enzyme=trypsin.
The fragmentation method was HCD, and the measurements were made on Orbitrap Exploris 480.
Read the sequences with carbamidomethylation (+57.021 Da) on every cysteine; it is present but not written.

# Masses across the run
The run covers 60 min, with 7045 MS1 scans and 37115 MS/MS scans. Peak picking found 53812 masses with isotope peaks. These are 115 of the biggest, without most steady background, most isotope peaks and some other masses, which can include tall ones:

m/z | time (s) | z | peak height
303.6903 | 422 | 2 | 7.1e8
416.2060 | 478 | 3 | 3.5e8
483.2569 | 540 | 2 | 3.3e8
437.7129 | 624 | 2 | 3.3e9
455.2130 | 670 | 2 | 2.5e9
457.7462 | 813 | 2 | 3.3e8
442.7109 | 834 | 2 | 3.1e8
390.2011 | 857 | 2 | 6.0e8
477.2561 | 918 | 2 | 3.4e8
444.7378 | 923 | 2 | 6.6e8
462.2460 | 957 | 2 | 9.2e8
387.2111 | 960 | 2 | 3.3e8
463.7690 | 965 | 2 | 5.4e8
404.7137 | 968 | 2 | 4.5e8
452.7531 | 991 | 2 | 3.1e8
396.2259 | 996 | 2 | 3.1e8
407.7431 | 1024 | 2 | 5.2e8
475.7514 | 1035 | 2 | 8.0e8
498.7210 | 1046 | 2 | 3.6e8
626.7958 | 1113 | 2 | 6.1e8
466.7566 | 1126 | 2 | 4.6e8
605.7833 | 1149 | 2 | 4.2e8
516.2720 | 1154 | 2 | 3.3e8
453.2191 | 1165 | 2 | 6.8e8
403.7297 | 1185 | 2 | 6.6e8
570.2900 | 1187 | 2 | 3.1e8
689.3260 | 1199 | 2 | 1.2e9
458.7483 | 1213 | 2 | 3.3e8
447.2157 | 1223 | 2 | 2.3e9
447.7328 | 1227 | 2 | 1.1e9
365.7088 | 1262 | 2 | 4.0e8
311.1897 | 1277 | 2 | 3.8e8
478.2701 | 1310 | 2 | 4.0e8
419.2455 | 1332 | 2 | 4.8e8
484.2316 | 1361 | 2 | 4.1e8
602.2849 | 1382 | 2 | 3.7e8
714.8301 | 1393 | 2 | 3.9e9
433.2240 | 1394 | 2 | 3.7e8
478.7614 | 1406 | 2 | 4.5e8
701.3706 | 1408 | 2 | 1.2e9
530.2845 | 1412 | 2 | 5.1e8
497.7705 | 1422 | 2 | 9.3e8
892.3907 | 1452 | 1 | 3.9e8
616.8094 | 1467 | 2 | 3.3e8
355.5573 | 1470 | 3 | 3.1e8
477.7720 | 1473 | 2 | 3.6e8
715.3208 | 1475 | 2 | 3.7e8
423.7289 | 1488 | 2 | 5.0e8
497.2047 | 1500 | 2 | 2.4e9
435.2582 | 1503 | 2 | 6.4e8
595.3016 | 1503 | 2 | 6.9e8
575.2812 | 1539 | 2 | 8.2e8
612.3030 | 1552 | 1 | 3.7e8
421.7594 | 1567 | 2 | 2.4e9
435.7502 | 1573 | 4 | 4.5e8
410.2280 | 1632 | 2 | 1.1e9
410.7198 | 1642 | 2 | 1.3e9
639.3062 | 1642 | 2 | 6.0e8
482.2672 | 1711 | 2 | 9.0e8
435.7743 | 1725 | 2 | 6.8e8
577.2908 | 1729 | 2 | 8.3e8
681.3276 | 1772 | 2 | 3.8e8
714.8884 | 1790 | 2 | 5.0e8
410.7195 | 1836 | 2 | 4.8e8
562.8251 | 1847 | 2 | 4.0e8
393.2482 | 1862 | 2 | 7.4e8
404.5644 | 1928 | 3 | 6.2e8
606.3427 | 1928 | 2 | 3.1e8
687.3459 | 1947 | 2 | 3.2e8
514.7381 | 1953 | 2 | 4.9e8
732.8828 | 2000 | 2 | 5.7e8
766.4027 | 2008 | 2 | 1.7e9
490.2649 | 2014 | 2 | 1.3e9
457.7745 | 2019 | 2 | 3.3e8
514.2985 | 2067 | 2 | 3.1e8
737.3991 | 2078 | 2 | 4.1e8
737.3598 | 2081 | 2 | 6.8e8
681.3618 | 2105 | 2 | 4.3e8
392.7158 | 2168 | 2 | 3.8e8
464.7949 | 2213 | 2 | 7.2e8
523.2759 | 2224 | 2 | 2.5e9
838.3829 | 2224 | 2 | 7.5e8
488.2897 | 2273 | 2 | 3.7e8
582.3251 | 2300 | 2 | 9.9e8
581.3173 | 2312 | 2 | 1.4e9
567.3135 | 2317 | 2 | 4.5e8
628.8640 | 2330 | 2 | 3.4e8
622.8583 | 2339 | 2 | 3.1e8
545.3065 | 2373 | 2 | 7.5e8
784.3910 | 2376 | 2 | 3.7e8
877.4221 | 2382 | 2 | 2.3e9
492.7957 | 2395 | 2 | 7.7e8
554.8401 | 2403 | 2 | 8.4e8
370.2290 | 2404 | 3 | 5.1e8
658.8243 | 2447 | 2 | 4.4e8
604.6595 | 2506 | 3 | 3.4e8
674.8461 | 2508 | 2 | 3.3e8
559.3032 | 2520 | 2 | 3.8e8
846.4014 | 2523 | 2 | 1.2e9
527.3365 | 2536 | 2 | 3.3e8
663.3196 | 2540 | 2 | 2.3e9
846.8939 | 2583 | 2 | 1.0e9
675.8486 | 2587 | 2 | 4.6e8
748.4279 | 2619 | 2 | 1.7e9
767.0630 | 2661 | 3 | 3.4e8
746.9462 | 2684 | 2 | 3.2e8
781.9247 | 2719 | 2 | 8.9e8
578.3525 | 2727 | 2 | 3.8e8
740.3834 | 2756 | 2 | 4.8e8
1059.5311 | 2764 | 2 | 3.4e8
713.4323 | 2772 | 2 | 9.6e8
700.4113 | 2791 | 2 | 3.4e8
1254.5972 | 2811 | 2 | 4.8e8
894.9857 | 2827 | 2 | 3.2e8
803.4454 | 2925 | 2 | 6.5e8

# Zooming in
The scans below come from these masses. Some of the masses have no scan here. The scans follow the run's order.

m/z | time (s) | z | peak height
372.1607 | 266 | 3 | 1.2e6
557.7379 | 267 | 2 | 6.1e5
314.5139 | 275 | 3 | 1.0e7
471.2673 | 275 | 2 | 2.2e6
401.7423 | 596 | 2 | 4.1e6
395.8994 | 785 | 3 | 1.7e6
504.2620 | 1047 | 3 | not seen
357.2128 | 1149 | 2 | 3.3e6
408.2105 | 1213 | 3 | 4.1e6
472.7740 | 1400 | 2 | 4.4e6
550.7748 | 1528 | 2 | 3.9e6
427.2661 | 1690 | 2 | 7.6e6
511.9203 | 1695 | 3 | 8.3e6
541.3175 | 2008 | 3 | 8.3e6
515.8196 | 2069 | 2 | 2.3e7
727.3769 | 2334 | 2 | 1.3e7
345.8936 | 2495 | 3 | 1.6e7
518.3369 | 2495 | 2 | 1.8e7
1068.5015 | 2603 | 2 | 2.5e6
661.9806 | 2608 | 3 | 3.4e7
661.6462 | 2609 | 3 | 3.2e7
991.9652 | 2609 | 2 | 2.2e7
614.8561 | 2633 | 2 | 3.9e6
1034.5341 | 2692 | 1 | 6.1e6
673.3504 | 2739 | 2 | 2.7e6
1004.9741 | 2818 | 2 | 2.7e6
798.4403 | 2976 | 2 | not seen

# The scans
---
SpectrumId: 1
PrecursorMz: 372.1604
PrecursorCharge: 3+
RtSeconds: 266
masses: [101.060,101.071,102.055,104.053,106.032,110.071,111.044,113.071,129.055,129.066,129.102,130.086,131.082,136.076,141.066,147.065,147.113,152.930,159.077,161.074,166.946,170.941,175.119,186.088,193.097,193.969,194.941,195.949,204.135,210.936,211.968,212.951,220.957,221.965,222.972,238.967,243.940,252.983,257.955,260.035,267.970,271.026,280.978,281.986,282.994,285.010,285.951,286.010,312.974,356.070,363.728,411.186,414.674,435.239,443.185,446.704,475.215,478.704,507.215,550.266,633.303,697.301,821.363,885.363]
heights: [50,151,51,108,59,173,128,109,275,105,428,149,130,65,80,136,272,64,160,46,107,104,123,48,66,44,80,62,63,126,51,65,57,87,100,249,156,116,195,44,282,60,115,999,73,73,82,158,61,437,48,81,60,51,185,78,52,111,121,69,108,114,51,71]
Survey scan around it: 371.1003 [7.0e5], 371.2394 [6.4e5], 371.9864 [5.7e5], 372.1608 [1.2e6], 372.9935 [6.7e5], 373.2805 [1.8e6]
ID: TGAGMM[Oxidation]DCKK
Posterior probability: 0.95
Ions assigned: immonium M at 104.053 | y1-18 at 129.102 | y1-17 at 130.086 | a2 at 131.082 | b2-18 at 141.066 | y1 at 147.113 | b2 at 159.077 | int. GAG at 186.088 | y7-64(2+) at 411.186 | y6(2+) at 414.674 | y3 at 435.239 | y7(2+) at 443.185 | y8-64(2+) at 446.704 | y9-64(2+) at 475.215 | y8(2+) at 478.704 | y9(2+) at 507.215 | y4 at 550.266 | y5-64 at 633.303 | y5 at 697.301 | y7-64 at 821.363 | y7 at 885.363

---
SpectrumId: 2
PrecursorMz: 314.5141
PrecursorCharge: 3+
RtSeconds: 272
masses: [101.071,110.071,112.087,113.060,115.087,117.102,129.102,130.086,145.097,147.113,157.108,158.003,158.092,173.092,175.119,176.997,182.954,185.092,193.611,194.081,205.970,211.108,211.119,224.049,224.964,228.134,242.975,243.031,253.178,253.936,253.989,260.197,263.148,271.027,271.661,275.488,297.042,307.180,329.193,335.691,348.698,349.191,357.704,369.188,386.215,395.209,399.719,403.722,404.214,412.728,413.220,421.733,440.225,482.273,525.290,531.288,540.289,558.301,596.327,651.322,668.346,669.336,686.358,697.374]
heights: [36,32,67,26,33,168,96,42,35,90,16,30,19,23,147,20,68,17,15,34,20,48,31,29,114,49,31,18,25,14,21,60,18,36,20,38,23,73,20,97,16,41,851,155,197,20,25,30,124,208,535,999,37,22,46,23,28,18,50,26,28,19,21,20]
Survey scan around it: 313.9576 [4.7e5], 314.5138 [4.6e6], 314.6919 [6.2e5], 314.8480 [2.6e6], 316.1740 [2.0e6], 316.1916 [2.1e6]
ID: VQTARPNR
Posterior probability: 0.99
Ions assigned: immonium Q at 101.071 | immonium R-17 at 112.087 | int. TA-28 at 145.097 | y1-18 at 157.108 | y1-17 at 158.092 | int. TA at 173.092 | y1 at 175.119 | y3(2+) at 193.611 | b2-17 at 211.108 | b2 at 228.134 | y4-17(2+) at 263.148 | y4(2+) at 271.661 | y5(2+) at 307.180 | int. TAR at 329.193 | y6-18(2+) at 348.698 | y6-17(2+) at 349.191 | y6(2+) at 357.704 | y3-17 at 369.188 | y3 at 386.215 | y7-18(2+) at 412.728 | y7-17(2+) at 413.220 | y7(2+) at 421.733 | y4-17 at 525.290 | y5-17 at 596.327 | y6-17 at 697.374

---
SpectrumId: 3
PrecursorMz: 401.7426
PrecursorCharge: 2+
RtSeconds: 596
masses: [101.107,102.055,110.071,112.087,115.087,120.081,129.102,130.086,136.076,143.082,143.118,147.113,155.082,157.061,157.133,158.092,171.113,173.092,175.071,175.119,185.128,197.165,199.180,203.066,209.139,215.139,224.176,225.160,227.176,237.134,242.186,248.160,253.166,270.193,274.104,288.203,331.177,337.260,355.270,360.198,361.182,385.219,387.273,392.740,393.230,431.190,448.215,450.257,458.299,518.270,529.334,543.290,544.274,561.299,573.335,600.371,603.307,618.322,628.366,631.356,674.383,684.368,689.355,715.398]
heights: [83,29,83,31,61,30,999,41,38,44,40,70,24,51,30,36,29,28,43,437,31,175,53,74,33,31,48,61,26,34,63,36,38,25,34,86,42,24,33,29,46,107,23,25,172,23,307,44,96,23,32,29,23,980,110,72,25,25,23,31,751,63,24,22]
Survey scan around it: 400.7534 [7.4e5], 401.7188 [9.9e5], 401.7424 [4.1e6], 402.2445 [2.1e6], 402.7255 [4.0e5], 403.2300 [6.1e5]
ID: KLLSADR
Posterior probability: 0.99
Ions assigned: a1 at 101.107 | immonium R-17 at 112.087 | y1-17 at 158.092 | y1 at 175.119 | int. LL-28 at 199.180 | b2-18 at 224.176 | b2-17 at 225.160 | int. LL at 227.176 | b2 at 242.186 | int. SAD at 274.104 | b3-18 at 337.260 | b3 at 355.270 | y3 at 361.182 | parent-18(2+) at 392.740 | parent-17(2+) at 393.230 | y4-17 at 431.190 | y4 at 448.215 | y5-18 at 543.290 | y5-17 at 544.274 | y5 at 561.299 | a6 at 600.371 | b6 at 628.366 | y6 at 674.383

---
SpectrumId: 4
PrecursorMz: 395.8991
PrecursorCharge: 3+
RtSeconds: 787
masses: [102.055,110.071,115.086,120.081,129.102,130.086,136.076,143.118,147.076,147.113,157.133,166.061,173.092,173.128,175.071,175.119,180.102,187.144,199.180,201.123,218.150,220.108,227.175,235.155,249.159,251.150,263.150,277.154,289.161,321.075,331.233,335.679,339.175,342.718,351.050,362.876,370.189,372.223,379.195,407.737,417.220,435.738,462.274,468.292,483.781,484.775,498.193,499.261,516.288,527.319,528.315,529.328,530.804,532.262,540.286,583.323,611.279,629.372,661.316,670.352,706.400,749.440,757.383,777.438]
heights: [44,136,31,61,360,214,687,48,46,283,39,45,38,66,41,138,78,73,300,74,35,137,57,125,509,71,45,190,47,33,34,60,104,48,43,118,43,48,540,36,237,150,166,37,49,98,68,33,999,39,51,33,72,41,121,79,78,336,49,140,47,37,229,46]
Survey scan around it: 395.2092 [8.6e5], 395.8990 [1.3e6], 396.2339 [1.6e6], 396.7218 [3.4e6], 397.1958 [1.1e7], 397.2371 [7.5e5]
ID: [Delta:H(2)C(2)]-VHNLRPAPGAK
Posterior probability: 0.85
Ions assigned: immonium H at 110.071 | y1-18 at 129.102 | y1-17 at 130.086 | y1 at 147.113 | y2-17 at 201.123 | y2 at 218.150 | a2 at 235.155 | b2 at 263.150 | y4 at 372.223 | b7(2+) at 407.737 | y9(2+) at 462.274 | b9(2+) at 484.775 | y10(2+) at 530.804

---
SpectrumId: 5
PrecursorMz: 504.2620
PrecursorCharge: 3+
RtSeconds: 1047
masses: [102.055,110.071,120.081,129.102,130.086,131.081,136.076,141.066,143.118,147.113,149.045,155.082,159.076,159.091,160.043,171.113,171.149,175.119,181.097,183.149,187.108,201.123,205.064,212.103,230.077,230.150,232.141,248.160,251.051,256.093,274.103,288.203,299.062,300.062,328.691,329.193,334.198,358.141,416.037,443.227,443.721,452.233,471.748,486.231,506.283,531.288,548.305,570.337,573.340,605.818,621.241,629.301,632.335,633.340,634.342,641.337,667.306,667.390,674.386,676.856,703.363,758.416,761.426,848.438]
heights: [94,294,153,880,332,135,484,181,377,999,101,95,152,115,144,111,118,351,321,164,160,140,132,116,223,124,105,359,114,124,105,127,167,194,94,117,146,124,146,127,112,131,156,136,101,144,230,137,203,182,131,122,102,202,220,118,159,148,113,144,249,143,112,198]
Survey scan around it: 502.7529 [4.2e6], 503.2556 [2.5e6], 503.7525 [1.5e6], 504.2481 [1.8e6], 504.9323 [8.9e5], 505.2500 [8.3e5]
ID: GTAADGASGPGALPGRR
Posterior probability: 0.90
Ions assigned: a2 at 131.081 | b2-18 at 141.066 | b2 at 159.076 | y1 at 175.119 | b3-18 at 212.103 | y12(2+) at 548.305 | y13(2+) at 605.818 | y14-18(2+) at 632.335 | y14(2+) at 641.337 | y15(2+) at 676.856

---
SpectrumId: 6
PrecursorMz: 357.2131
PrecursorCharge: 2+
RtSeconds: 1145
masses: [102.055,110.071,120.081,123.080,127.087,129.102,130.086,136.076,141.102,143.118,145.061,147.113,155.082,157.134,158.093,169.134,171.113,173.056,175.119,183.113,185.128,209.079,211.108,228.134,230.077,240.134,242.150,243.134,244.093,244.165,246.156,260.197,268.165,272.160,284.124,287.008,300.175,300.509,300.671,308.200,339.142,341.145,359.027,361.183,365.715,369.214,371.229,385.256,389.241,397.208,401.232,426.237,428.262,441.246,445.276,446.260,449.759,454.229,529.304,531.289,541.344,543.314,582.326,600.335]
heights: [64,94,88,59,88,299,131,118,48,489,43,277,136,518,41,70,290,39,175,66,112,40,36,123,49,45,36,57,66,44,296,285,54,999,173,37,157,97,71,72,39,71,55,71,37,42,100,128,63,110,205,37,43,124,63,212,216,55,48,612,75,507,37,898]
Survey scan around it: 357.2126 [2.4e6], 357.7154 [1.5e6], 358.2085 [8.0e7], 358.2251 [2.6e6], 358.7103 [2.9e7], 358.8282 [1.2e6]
ID: LGPGELK
Posterior probability: 0.99
Ions assigned: immonium E at 102.055 | int. GP-28 at 127.087 | y1-18 at 129.102 | y1-17 at 130.086 | a2 at 143.118 | y1 at 147.113 | int. GP at 155.082 | b2 at 171.113 | int. EL at 243.134 | y2 at 260.197 | b3 at 268.165 | y5(2+) at 272.160 | int. PGE at 284.124 | y6(2+) at 300.671 | int. GPGE at 341.145 | y3-18 at 371.229 | y3 at 389.241 | int. PGEL at 397.208 | a5 at 426.237 | y4 at 446.260 | b5 at 454.229 | y5 at 543.314 | y6-18 at 582.326 | y6 at 600.335

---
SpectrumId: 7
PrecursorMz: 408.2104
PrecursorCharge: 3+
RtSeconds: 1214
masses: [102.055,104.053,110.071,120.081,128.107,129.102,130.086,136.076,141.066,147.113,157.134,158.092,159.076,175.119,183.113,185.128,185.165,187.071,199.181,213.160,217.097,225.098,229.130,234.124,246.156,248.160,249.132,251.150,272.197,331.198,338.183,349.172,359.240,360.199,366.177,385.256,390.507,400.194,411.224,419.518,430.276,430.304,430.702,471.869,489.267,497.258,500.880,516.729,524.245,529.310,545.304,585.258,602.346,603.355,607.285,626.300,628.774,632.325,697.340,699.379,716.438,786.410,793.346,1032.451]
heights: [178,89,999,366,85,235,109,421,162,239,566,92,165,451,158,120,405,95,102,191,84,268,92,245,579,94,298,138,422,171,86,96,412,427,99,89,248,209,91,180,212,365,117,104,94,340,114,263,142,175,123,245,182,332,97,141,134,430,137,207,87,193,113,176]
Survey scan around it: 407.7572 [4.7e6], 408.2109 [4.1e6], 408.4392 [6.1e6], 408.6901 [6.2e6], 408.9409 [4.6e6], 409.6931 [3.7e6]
ID: ADLHSPGDAIAR
Posterior probability: 0.99
Ions assigned: immonium H at 110.071 | y1-17 at 158.092 | a2 at 159.076 | y1 at 175.119 | b2 at 187.071 | y2-17 at 229.130 | y2 at 246.156 | int. LHS at 338.183 | y3 at 359.240 | int. DLH at 366.177 | y4 at 430.276 | b5 at 524.245 | y5 at 545.304 | y7 at 699.379 | y8 at 786.410 | b8 at 793.346
Further peaks fit a co-eluting peptide: LNFSHGDYAEHGQR (4+), giving y3 at 360.199 | y4 at 497.258 | y5 at 626.300 | y6 at 697.340 | y9 at 1032.451

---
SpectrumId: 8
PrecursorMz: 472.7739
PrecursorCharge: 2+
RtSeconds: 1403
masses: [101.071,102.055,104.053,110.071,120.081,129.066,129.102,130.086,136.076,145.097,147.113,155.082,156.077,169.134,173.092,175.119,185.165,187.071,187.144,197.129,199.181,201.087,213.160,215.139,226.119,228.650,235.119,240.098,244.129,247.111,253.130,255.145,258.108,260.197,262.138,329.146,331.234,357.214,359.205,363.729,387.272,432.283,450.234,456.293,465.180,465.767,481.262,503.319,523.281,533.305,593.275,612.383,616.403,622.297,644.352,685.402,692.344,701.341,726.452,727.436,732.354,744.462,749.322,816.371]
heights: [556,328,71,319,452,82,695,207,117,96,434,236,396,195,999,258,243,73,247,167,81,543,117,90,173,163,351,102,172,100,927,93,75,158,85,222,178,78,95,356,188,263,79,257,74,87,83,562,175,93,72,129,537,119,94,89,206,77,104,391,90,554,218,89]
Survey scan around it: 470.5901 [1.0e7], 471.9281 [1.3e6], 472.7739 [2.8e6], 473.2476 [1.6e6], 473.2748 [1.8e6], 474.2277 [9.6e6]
ID: AEQLATALK
Posterior probability: 0.99
Ions assigned: immonium Q at 101.071 | immonium E at 102.055 | y1-18 at 129.102 | y1-17 at 130.086 | y1 at 147.113 | a2 at 173.092 | b2 at 201.087 | int. ATA-18 at 226.119 | int. ATA at 244.129 | y2 at 260.197 | b3 at 329.146 | y3 at 331.234 | int. LATA at 357.214 | y7-18(2+) at 363.729 | y4 at 432.283 | y5 at 503.319 | y6 at 616.403 | y7-18 at 726.452 | y7-17 at 727.436 | y7 at 744.462

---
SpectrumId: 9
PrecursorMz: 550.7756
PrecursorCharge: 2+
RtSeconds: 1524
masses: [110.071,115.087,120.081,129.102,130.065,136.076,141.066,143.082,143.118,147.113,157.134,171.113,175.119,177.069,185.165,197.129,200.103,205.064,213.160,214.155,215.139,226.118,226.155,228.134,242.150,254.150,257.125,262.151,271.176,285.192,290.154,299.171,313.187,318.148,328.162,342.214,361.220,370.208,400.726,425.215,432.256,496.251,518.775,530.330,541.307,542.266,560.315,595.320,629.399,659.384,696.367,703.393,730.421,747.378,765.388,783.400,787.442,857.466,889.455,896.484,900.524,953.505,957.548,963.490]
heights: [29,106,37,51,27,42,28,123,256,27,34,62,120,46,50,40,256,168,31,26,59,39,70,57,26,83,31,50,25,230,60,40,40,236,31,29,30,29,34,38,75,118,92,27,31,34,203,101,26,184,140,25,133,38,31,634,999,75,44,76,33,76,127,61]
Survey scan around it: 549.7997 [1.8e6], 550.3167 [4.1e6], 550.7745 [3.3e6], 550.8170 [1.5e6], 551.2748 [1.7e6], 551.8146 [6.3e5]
ID: M[Oxidation]GISTVASYR
Posterior probability: 0.99
Ions assigned: immonium Y at 136.076 | b2-64 at 141.066 | y1 at 175.119 | a2 at 177.069 | b2 at 205.064 | b3-64 at 254.150 | a3 at 290.154 | b3 at 318.148 | y3 at 425.215 | y4 at 496.251 | parent-64(2+) at 518.775 | parent-17(2+) at 542.266 | y5 at 595.320 | y6 at 696.367 | y7-18 at 765.388 | y7 at 783.400 | y8 at 896.484 | y9 at 953.505

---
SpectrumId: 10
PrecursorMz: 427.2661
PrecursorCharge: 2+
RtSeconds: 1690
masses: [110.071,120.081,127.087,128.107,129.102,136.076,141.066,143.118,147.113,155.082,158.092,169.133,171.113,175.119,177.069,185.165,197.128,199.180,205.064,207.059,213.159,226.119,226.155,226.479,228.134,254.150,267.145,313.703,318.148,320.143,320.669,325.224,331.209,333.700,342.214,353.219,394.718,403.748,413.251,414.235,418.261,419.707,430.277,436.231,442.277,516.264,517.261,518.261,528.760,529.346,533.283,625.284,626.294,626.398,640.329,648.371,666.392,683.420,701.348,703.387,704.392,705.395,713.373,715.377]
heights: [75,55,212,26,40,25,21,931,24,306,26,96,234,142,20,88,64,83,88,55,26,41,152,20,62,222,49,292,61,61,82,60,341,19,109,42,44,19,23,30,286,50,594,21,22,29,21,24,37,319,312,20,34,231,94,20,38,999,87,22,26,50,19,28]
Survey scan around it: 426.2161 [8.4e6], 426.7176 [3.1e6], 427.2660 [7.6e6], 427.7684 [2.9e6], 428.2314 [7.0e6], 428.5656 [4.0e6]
ID: GIGPVVGVR
Posterior probability: 0.99
Ions assigned: int. GP-28 at 127.087 | a2 at 143.118 | int. GP at 155.082 | y1-17 at 158.092 | int. PV-28 at 169.133 | b2 at 171.113 | y1 at 175.119 | int. PV at 197.128 | b3 at 228.134 | int. GPV at 254.150 | y6(2+) at 313.703 | y3 at 331.209 | y7-17(2+) at 333.700 | y7(2+) at 342.214 | int. GPVV at 353.219 | y4-17 at 413.251 | parent-18(2+) at 418.261 | y4 at 430.277 | y5 at 529.346 | y6 at 626.398 | y7-17 at 666.392 | y7 at 683.420

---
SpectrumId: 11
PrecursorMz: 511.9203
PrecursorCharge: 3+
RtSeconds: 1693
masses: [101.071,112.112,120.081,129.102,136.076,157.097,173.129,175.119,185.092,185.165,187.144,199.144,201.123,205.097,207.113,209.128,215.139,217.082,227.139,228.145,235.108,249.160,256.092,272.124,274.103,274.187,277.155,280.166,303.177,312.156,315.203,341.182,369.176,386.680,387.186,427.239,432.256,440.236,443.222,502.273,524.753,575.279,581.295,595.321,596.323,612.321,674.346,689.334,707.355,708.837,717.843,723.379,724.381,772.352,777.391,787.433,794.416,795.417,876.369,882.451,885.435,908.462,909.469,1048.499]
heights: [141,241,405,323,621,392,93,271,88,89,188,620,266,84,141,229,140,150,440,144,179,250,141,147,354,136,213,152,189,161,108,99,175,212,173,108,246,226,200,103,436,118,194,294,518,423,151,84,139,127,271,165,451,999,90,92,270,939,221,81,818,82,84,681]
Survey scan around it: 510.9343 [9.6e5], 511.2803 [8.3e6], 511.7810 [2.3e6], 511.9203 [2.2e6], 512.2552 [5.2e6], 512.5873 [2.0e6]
ID: VGDTLYLCTAHQR
Posterior probability: 0.99
Ions assigned: immonium Q at 101.071 | a2 at 129.102 | immonium Y at 136.076 | b2 at 157.097 | y1 at 175.119 | int. TL-28 at 187.144 | int. TL at 215.139 | int. DT at 217.082 | int. LY-28 at 249.160 | int. GDT-18 at 256.092 | b3 at 272.124 | int. GDT at 274.103 | int. LY at 277.155 | y2 at 303.177 | y6(2+) at 386.680 | int. GDTL at 387.186 | y3 at 440.236 | y7(2+) at 443.222 | y8(2+) at 524.753 | y9(2+) at 581.295 | y5 at 612.321 | y11(2+) at 689.334 | y12-18(2+) at 708.837 | y12(2+) at 717.843 | y6 at 772.352 | y7 at 885.435 | y8 at 1048.499

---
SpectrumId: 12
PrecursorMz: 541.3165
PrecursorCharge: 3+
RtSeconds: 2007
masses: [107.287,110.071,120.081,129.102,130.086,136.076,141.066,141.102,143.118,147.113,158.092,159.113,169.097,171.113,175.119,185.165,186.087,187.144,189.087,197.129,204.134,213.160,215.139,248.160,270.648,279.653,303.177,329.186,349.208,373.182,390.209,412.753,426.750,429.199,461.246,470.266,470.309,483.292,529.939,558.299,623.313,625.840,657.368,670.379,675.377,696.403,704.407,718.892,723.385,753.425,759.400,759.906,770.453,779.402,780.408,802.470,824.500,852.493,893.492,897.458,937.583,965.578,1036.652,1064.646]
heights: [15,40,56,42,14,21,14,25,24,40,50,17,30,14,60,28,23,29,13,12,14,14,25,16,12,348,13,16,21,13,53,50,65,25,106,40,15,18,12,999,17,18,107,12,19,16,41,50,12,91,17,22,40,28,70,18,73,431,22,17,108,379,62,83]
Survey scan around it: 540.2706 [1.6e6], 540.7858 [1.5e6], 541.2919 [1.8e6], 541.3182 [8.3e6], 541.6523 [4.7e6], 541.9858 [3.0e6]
ID: LTVRPEGVIVPASQR
Posterior probability: 0.99
Ions assigned: int. PA-28 at 141.102 | y1-17 at 158.092 | int. PA at 169.097 | y1 at 175.119 | int. VI-28 at 185.165 | a2 at 187.144 | b2-18 at 197.129 | int. VI at 213.160 | b2 at 215.139 | y5-18(2+) at 270.648 | y5(2+) at 279.653 | y2 at 303.177 | y6(2+) at 329.186 | y3-17 at 373.182 | y3 at 390.209 | b8(2+) at 426.750 | y4 at 461.246 | b4 at 470.309 | b9(2+) at 483.292 | y5 at 558.299 | y6 at 657.368 | b6 at 696.403 | y13(2+) at 704.407 | b7 at 753.425 | y7 at 770.453 | a8 at 824.500 | b8 at 852.493 | a9 at 937.583 | b9 at 965.578 | a10 at 1036.652 | b10 at 1064.646

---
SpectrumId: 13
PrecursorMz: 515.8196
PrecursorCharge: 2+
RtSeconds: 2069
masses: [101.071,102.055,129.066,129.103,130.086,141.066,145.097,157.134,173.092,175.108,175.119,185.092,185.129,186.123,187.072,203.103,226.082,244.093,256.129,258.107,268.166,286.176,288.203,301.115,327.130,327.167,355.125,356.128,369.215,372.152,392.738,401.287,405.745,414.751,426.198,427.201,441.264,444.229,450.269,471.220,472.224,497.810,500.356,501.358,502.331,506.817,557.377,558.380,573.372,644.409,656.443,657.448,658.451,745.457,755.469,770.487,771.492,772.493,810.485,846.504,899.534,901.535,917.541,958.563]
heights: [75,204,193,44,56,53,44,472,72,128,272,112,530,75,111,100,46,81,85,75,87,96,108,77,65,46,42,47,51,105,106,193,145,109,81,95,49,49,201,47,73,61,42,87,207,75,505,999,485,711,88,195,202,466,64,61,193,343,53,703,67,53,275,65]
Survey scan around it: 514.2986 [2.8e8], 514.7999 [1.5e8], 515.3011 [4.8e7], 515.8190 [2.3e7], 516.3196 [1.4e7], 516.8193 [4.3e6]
ID: LATTAATLLR
Posterior probability: 0.90
Ions assigned: int. AT-28 at 145.097 | a2 at 157.134 | int. AT at 173.092 | int. TT-28 at 175.108 | y1 at 175.119 | int. TT-18 at 185.092 | b2 at 185.129 | int. TT at 203.103 | b3-18 at 268.166 | b3 at 286.176 | y2 at 288.203 | b4-18 at 369.215 | y3 at 401.287 | y8-18(2+) at 414.751 | y9-18(2+) at 450.269 | y4 at 502.331 | parent-18(2+) at 506.817 | y5 at 573.372 | y6 at 644.409 | y7 at 745.457 | y8 at 846.504 | y9-18 at 899.534 | y9 at 917.541

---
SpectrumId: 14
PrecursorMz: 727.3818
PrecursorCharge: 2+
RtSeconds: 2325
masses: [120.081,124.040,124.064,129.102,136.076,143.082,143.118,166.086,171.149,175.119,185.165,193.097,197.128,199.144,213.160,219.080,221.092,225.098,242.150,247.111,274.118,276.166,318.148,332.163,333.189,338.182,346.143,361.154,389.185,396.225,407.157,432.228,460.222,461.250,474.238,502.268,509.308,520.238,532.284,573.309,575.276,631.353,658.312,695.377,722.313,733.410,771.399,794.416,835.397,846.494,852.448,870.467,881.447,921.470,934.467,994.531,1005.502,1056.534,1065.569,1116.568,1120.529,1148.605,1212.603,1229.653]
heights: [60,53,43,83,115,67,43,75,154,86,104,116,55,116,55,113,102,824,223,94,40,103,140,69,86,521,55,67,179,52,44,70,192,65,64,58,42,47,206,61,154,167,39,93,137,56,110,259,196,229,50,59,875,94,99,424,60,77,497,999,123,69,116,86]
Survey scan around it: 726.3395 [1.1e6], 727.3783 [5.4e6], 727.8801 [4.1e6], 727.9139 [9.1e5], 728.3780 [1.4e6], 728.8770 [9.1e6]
ID: AAVM[Oxidation]ALSYVAQSAR
Posterior probability: 0.90
Ions assigned: immonium Y at 136.076 | b2 at 143.082 | y1 at 175.119 | b3 at 242.150 | int. AVM[Oxidation] at 318.148 | int. M[Oxidation]AL at 332.163 | y3 at 333.189 | b4 at 389.185 | b5-64 at 396.225 | a5 at 432.228 | b5 at 460.222 | y4 at 461.250 | b6-64 at 509.308 | y5 at 532.284 | b6 at 573.309 | y6 at 631.353 | parent-64(2+) at 695.377 | y7 at 794.416 | y8 at 881.447 | y9 at 994.531 | y10 at 1065.569 | y11-64 at 1148.605 | y11 at 1212.603
Further peaks fit a co-eluting peptide: GYIDAVIM[Oxidation]PSDTR (2+), giving b2 at 221.092 | y2 at 276.166 | b5 at 520.238 | y5 at 575.276 | y6 at 722.313 | y7 at 835.397 | y8 at 934.467 | y9 at 1005.502 | y10 at 1120.529

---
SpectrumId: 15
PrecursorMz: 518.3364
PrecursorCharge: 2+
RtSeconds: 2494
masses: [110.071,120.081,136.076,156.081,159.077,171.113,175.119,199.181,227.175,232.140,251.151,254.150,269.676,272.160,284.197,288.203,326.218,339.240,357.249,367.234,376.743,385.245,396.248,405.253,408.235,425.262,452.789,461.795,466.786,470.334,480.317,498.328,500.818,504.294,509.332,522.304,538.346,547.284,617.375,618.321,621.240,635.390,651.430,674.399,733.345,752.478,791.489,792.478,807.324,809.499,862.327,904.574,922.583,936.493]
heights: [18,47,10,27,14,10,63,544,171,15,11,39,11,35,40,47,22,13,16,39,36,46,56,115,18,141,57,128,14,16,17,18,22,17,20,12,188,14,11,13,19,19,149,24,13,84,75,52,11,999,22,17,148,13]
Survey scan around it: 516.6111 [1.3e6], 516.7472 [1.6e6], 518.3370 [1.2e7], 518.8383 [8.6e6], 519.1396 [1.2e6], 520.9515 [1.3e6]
ID: LLGTLIHLR
Posterior probability: 0.99
Ions assigned: immonium H at 110.071 | int. GT at 159.077 | int. LG at 171.113 | y1 at 175.119 | a2 at 199.181 | b2 at 227.175 | int. IH at 251.151 | int. LGT-18 at 254.150 | y4(2+) at 269.676 | int. LGT at 272.160 | b3 at 284.197 | y2 at 288.203 | y5(2+) at 326.218 | a4 at 357.249 | b4-18 at 367.234 | y6(2+) at 376.743 | b4 at 385.245 | y7-18(2+) at 396.248 | y7(2+) at 405.253 | y3-17 at 408.235 | y3 at 425.262 | y8-18(2+) at 452.789 | y8(2+) at 461.795 | a5 at 470.334 | b5-18 at 480.317 | b5 at 498.328 | parent-18(2+) at 509.332 | y4 at 538.346 | y5 at 651.430 | y6 at 752.478 | y7-18 at 791.489 | y7-17 at 792.478 | y7 at 809.499 | y8-18 at 904.574 | y8 at 922.583
Further peaks fit a co-eluting peptide: RVTFLGFDAATEAR (3+), giving b4 at 504.294 | y5 at 547.284 | b5 at 617.375 | y6 at 618.321 | b6 at 674.399 | y7 at 733.345 | b8 at 936.493

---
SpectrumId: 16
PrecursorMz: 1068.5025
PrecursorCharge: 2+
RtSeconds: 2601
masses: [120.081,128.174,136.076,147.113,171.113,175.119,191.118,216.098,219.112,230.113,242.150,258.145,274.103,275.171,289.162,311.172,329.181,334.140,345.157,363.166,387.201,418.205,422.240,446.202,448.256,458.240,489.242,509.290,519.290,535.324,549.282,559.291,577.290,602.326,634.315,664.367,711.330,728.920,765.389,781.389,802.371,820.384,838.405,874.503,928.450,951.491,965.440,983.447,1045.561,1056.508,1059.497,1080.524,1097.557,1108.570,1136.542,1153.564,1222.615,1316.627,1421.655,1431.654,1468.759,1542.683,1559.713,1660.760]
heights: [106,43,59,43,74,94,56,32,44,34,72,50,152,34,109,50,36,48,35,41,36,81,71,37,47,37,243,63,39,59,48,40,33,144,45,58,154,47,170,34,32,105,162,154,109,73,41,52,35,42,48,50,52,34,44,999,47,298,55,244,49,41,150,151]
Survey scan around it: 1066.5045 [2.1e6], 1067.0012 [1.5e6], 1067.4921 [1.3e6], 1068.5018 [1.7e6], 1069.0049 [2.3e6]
ID: IGASFTQDYPQYYIAENR
Posterior probability: 0.99
Ions assigned: immonium F at 120.081 | immonium Y at 136.076 | b2 at 171.113 | y1 at 175.119 | int. GAS at 216.098 | int. TQ at 230.113 | b3 at 242.150 | y2 at 289.162 | b4-18 at 311.172 | b4 at 329.181 | int. GASF at 363.166 | y3 at 418.205 | b5-18 at 458.240 | y4 at 489.242 | b6-18 at 559.291 | y5 at 602.326 | y6 at 765.389 | b8-18 at 802.371 | b8 at 820.384 | y7 at 928.450 | b9-18 at 965.440 | b9 at 983.447 | y8 at 1056.508 | parent-18(2+) at 1059.497 | y9-17 at 1136.542 | y9 at 1153.564 | y10 at 1316.627 | y11 at 1431.654 | y12-17 at 1542.683 | y12 at 1559.713 | y13 at 1660.760

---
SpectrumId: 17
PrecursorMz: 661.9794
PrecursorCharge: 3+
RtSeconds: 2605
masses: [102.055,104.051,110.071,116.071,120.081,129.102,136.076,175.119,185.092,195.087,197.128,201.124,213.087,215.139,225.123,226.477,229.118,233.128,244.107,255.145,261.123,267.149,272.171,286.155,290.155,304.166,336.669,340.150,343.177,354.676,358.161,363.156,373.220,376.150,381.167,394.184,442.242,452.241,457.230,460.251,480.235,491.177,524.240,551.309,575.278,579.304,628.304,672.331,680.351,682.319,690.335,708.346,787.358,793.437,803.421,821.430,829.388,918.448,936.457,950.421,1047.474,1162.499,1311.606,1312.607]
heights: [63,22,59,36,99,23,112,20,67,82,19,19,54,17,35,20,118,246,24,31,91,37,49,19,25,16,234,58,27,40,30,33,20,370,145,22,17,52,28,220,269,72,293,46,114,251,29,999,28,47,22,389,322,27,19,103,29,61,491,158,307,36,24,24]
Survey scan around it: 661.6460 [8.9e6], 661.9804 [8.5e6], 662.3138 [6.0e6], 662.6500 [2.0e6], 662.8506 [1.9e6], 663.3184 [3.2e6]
ID: HGWVVELDPYDPDSTPR selected as M+1
Posterior probability: 0.99
Ions assigned: immonium E at 102.055 | immonium H at 110.071 | immonium Y at 136.076 | y1 at 175.119 | int. DP-28 at 185.092 | b2 at 195.087 | int. VE-28 at 201.124 | int. DP at 213.087 | int. VE at 229.118 | int. PY-28 at 233.128 | int. GW at 244.107 | y2-17 at 255.145 | int. PY at 261.123 | y2 at 272.171 | int. WV at 286.155 | b5(2+) at 290.155 | y6(2+) at 336.669 | int. ELD-18 at 340.150 | int. GWV at 343.177 | b6(2+) at 354.676 | int. ELD at 358.161 | b3-18 at 363.156 | y3 at 373.220 | int. DPY at 376.150 | b3 at 381.167 | y7(2+) at 394.184 | y4-18 at 442.242 | a4 at 452.241 | int. VELD at 457.230 | y4 at 460.251 | b4 at 480.235 | int. DPYD at 491.177 | y9(2+) at 524.240 | a5 at 551.309 | y5 at 575.278 | b5 at 579.304 | y6 at 672.331 | a6 at 680.351 | b6-18 at 690.335 | b6 at 708.346 | y7 at 787.358 | a7 at 793.437 | b7-18 at 803.421 | b7 at 821.430 | b8-18 at 918.448 | b8 at 936.457 | y8 at 950.421 | y9 at 1047.474 | y10 at 1162.499 | b11 at 1311.606 | b11 M+1 at 1312.607

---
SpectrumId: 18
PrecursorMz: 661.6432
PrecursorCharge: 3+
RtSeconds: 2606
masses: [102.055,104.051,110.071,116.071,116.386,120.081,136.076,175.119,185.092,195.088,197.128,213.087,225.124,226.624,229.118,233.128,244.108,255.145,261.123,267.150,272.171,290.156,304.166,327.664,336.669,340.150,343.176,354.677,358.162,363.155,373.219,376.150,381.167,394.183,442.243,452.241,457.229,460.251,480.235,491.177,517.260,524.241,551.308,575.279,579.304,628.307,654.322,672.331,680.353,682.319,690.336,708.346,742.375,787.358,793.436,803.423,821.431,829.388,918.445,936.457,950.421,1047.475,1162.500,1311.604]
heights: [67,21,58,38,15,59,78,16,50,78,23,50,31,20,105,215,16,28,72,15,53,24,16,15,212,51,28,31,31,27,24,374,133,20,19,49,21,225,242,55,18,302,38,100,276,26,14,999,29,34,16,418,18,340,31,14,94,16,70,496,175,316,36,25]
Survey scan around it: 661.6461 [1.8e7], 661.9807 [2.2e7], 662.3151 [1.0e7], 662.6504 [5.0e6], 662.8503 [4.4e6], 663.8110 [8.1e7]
ID: HGWVVELDPYDPDSTPR
Posterior probability: 0.99
Ions assigned: immonium E at 102.055 | immonium H at 110.071 | immonium Y at 136.076 | y1 at 175.119 | int. DP-28 at 185.092 | b2 at 195.088 | int. DP at 213.087 | int. VE at 229.118 | int. PY-28 at 233.128 | int. GW at 244.108 | y2-17 at 255.145 | int. PY at 261.123 | y2 at 272.171 | b5(2+) at 290.156 | y6-18(2+) at 327.664 | y6(2+) at 336.669 | int. ELD-18 at 340.150 | int. GWV at 343.176 | b6(2+) at 354.677 | int. ELD at 358.162 | b3-18 at 363.155 | y3 at 373.219 | int. DPY at 376.150 | b3 at 381.167 | y7(2+) at 394.183 | y4-18 at 442.243 | a4 at 452.241 | int. VELD at 457.229 | y4 at 460.251 | b4 at 480.235 | int. DPYD at 491.177 | b9(2+) at 517.260 | y9(2+) at 524.241 | a5 at 551.308 | y5 at 575.279 | b5 at 579.304 | y6-18 at 654.322 | y6 at 672.331 | a6 at 680.353 | b6-18 at 690.336 | b6 at 708.346 | y7 at 787.358 | a7 at 793.436 | b7-18 at 803.423 | b7 at 821.431 | b8-18 at 918.445 | b8 at 936.457 | y8 at 950.421 | y9 at 1047.475 | y10 at 1162.500 | b11 at 1311.604

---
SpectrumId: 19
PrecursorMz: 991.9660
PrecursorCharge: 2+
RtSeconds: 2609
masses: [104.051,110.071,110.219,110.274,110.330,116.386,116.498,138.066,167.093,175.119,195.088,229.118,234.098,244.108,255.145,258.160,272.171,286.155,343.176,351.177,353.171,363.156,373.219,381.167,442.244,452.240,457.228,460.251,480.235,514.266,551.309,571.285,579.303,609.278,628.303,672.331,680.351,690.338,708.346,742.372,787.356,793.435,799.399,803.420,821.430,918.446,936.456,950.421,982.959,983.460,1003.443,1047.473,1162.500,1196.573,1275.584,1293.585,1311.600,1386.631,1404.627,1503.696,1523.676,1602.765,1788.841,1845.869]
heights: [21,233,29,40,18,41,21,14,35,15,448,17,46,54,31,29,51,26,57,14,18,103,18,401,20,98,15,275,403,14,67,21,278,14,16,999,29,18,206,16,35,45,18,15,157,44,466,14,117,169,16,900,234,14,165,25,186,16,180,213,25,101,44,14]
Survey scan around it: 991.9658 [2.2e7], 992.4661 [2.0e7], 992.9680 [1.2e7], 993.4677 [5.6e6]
Same neutral mass as scan 18, at another charge and at about the same time. The peaks in common include scan 18's y2, y3, y4, y6, y7, y8, y9 and y10.
ID: HGWVVELDPYDPDSTPR
Posterior probability: 0.99
Ions assigned: immonium H at 110.071 | a2 at 167.093 | y1 at 175.119 | b2 at 195.088 | int. VE at 229.118 | int. GW at 244.108 | y2-17 at 255.145 | int. WV-28 at 258.160 | y2 at 272.171 | int. WV at 286.155 | int. GWV at 343.176 | a3 at 353.171 | b3-18 at 363.156 | y3 at 373.219 | b3 at 381.167 | y4-18 at 442.244 | a4 at 452.240 | int. VELD at 457.228 | y4 at 460.251 | b4 at 480.235 | int. WVVE at 514.266 | a5 at 551.309 | b5 at 579.303 | y6 at 672.331 | a6 at 680.351 | b6-18 at 690.338 | b6 at 708.346 | y7 at 787.356 | a7 at 793.435 | b7-18 at 803.420 | b7 at 821.430 | b8-18 at 918.446 | b8 at 936.456 | y8 at 950.421 | parent-18(2+) at 982.959 | parent-17(2+) at 983.460 | y9 at 1047.473 | y10 at 1162.500 | b10 at 1196.573 | y11 at 1275.584 | b11-18 at 1293.585 | b11 at 1311.600 | y12 at 1404.627 | y13 at 1503.696 | b13 at 1523.676 | y14 at 1602.765 | y15 at 1788.841 | y16 at 1845.869

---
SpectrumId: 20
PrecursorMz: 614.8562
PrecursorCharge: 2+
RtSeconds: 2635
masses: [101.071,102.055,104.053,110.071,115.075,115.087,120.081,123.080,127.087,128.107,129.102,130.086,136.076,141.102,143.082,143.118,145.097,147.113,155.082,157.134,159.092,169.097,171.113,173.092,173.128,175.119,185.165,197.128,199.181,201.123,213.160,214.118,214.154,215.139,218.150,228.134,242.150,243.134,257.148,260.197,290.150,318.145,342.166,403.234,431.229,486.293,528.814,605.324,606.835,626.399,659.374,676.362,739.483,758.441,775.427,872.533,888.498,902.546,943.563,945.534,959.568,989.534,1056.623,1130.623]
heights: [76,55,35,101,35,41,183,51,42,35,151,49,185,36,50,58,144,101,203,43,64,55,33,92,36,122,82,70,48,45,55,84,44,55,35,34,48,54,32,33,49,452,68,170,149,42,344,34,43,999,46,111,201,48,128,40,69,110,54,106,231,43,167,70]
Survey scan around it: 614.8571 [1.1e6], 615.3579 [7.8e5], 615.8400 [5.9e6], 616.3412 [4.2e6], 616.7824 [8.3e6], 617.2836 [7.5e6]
ID: TAPGYLPGLLAR
Posterior probability: 0.99
Ions assigned: immonium Y at 136.076 | int. AP-28 at 141.102 | int. GL-28 at 143.118 | a2 at 145.097 | b2-18 at 155.082 | int. AP at 169.097 | int. GL at 171.113 | b2 at 173.092 | y1 at 175.119 | a3 at 242.150 | int. PGY at 318.145 | int. PGYL at 431.229 | y10(2+) at 528.814 | y6 at 626.399 | y7 at 739.483 | y8 at 902.546 | y9 at 959.568 | y10 at 1056.623

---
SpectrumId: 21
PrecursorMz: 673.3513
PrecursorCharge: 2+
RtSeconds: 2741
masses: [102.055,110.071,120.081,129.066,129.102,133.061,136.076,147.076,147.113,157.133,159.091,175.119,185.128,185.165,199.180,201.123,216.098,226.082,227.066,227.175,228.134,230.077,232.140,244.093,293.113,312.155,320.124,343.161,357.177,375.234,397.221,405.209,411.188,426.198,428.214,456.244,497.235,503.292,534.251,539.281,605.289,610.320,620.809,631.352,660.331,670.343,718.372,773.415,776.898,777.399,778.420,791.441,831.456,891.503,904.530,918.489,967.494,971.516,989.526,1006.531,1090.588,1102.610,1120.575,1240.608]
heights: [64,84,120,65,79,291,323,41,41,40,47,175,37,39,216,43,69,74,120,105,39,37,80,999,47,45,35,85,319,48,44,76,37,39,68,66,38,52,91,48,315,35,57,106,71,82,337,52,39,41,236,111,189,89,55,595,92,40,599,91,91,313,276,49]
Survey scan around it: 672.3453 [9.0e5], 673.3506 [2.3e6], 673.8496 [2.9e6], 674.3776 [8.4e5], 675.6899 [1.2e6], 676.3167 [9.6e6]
ID: DQLASLLAETER
Posterior probability: 0.99
Ions assigned: immonium E at 102.055 | int. LA-28 at 157.133 | y1 at 175.119 | int. LA at 185.128 | int. LL-28 at 199.180 | int. SL at 201.123 | a2 at 216.098 | b2-18 at 226.082 | b2-17 at 227.066 | int. LL at 227.175 | b2 at 244.093 | b3 at 357.177 | y3 at 405.209 | b4-17 at 411.188 | b4 at 428.214 | b5-18 at 497.235 | y4 at 534.251 | y5 at 605.289 | b6-18 at 610.320 | y6 at 718.372 | y7 at 831.456 | y8 at 918.489 | y9-18 at 971.516 | y9 at 989.526 | y10 at 1102.610

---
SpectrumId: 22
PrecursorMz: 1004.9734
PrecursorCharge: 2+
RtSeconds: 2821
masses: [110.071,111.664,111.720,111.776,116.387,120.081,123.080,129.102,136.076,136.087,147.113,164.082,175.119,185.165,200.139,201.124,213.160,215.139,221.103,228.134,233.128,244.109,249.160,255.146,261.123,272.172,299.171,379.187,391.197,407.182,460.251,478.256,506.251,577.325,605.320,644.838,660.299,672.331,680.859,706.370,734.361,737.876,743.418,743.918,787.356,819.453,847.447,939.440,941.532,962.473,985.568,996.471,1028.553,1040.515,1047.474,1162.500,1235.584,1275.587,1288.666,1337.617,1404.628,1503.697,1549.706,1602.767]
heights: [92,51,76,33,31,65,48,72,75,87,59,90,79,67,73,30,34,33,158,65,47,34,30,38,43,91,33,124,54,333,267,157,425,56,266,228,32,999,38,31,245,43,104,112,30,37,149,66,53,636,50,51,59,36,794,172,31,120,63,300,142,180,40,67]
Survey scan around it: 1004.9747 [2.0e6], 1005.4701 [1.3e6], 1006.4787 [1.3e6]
Compared with scan 19, this peptide measures about 26.01 Da heavier. Shared peaks include scan 19's y6, y7, y9, y10, y11, y12, y13 and y14. Shifted by that mass: that scan's b2 to 221.103, b3 to 407.182, b4 to 506.251, b5 to 605.320, b6 to 734.361.
ID: [Delta:H(2)C(2)]-HGWVVELDPYDPDSTPR
Posterior probability: 0.85
Ions assigned: immonium H at 110.071 | immonium Y at 136.076 | a1 at 136.087 | b1 at 164.082 | y1 at 175.119 | b2 at 221.103 | int. PY-28 at 233.128 | int. GW at 244.109 | y2-17 at 255.146 | int. PY at 261.123 | y2 at 272.172 | a3 at 379.187 | b3 at 407.182 | y4 at 460.251 | a4 at 478.256 | b4 at 506.251 | a5 at 577.325 | b5 at 605.320 | y6 at 672.331 | a6 at 706.370 | b6 at 734.361 | y7 at 787.356 | a7 at 819.453 | b7 at 847.447 | b8 at 962.473 | y9 at 1047.474 | y10 at 1162.500 | y11 at 1275.587 | b11 at 1337.617 | y12 at 1404.628 | y13 at 1503.697 | b13 at 1549.706 | y14 at 1602.767

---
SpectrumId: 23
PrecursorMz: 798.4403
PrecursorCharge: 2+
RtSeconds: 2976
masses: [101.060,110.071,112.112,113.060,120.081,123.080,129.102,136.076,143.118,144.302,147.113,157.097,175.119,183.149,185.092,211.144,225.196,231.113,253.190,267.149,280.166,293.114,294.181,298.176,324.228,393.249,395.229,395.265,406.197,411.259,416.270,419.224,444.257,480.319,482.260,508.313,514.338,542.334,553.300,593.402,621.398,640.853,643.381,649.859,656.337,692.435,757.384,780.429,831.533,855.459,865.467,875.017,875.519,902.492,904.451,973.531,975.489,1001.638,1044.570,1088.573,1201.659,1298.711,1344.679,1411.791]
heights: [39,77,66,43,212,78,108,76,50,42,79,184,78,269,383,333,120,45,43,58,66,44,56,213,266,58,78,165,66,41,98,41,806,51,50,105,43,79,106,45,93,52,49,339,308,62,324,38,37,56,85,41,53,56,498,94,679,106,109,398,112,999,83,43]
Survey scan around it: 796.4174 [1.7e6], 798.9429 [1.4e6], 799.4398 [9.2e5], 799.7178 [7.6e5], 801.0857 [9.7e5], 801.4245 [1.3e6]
ID: SPIPLLAFTPDPATR
Posterior probability: 0.99
Ions assigned: immonium F at 120.081 | a2 at 157.097 | y1 at 175.119 | int. PI-28 at 183.149 | b2 at 185.092 | int. PI at 211.144 | b3-18 at 280.166 | b3 at 298.176 | int. IPL at 324.228 | b4 at 395.229 | int. PLLA at 395.265 | y4 at 444.257 | a5 at 480.319 | b5 at 508.313 | int. PLLAF at 542.334 | a6 at 593.402 | b6 at 621.398 | y12-18(2+) at 640.853 | int. PLLAFT at 643.381 | y12(2+) at 649.859 | y6 at 656.337 | b7 at 692.435 | y7 at 757.384 | y8 at 904.451 | y9 at 975.489 | y10 at 1088.573 | y11 at 1201.659 | y12 at 1298.711 | y13 at 1411.791

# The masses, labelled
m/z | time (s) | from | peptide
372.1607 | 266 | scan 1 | TGAGMM[Oxidation]DCKK
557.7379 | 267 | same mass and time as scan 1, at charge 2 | TGAGMM[Oxidation]DCKK
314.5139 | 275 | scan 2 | VQTARPNR
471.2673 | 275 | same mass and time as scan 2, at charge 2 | VQTARPNR
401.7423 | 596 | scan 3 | KLLSADR
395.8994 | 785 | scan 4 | [Delta:H(2)C(2)]-VHNLRPAPGAK
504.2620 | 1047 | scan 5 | GTAADGASGPGALPGRR
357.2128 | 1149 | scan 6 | LGPGELK
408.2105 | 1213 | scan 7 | ADLHSPGDAIAR
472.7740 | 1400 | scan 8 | AEQLATALK
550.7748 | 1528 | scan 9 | M[Oxidation]GISTVASYR
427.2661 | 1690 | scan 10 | GIGPVVGVR
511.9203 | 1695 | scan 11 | VGDTLYLCTAHQR
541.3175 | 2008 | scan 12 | LTVRPEGVIVPASQR
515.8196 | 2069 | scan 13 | LATTAATLLR
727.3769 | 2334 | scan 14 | AAVM[Oxidation]ALSYVAQSAR
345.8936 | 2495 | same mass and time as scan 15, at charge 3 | LLGTLIHLR
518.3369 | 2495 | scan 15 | LLGTLIHLR
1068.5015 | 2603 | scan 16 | IGASFTQDYPQYYIAENR
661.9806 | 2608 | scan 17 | HGWVVELDPYDPDSTPR selected as M+1
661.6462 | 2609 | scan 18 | HGWVVELDPYDPDSTPR
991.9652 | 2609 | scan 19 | HGWVVELDPYDPDSTPR
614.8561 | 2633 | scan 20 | TAPGYLPGLLAR
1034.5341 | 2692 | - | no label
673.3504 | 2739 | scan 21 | DQLASLLAETER
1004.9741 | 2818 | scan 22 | [Delta:H(2)C(2)]-HGWVVELDPYDPDSTPR
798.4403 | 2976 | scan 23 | SPIPLLAFTPDPATR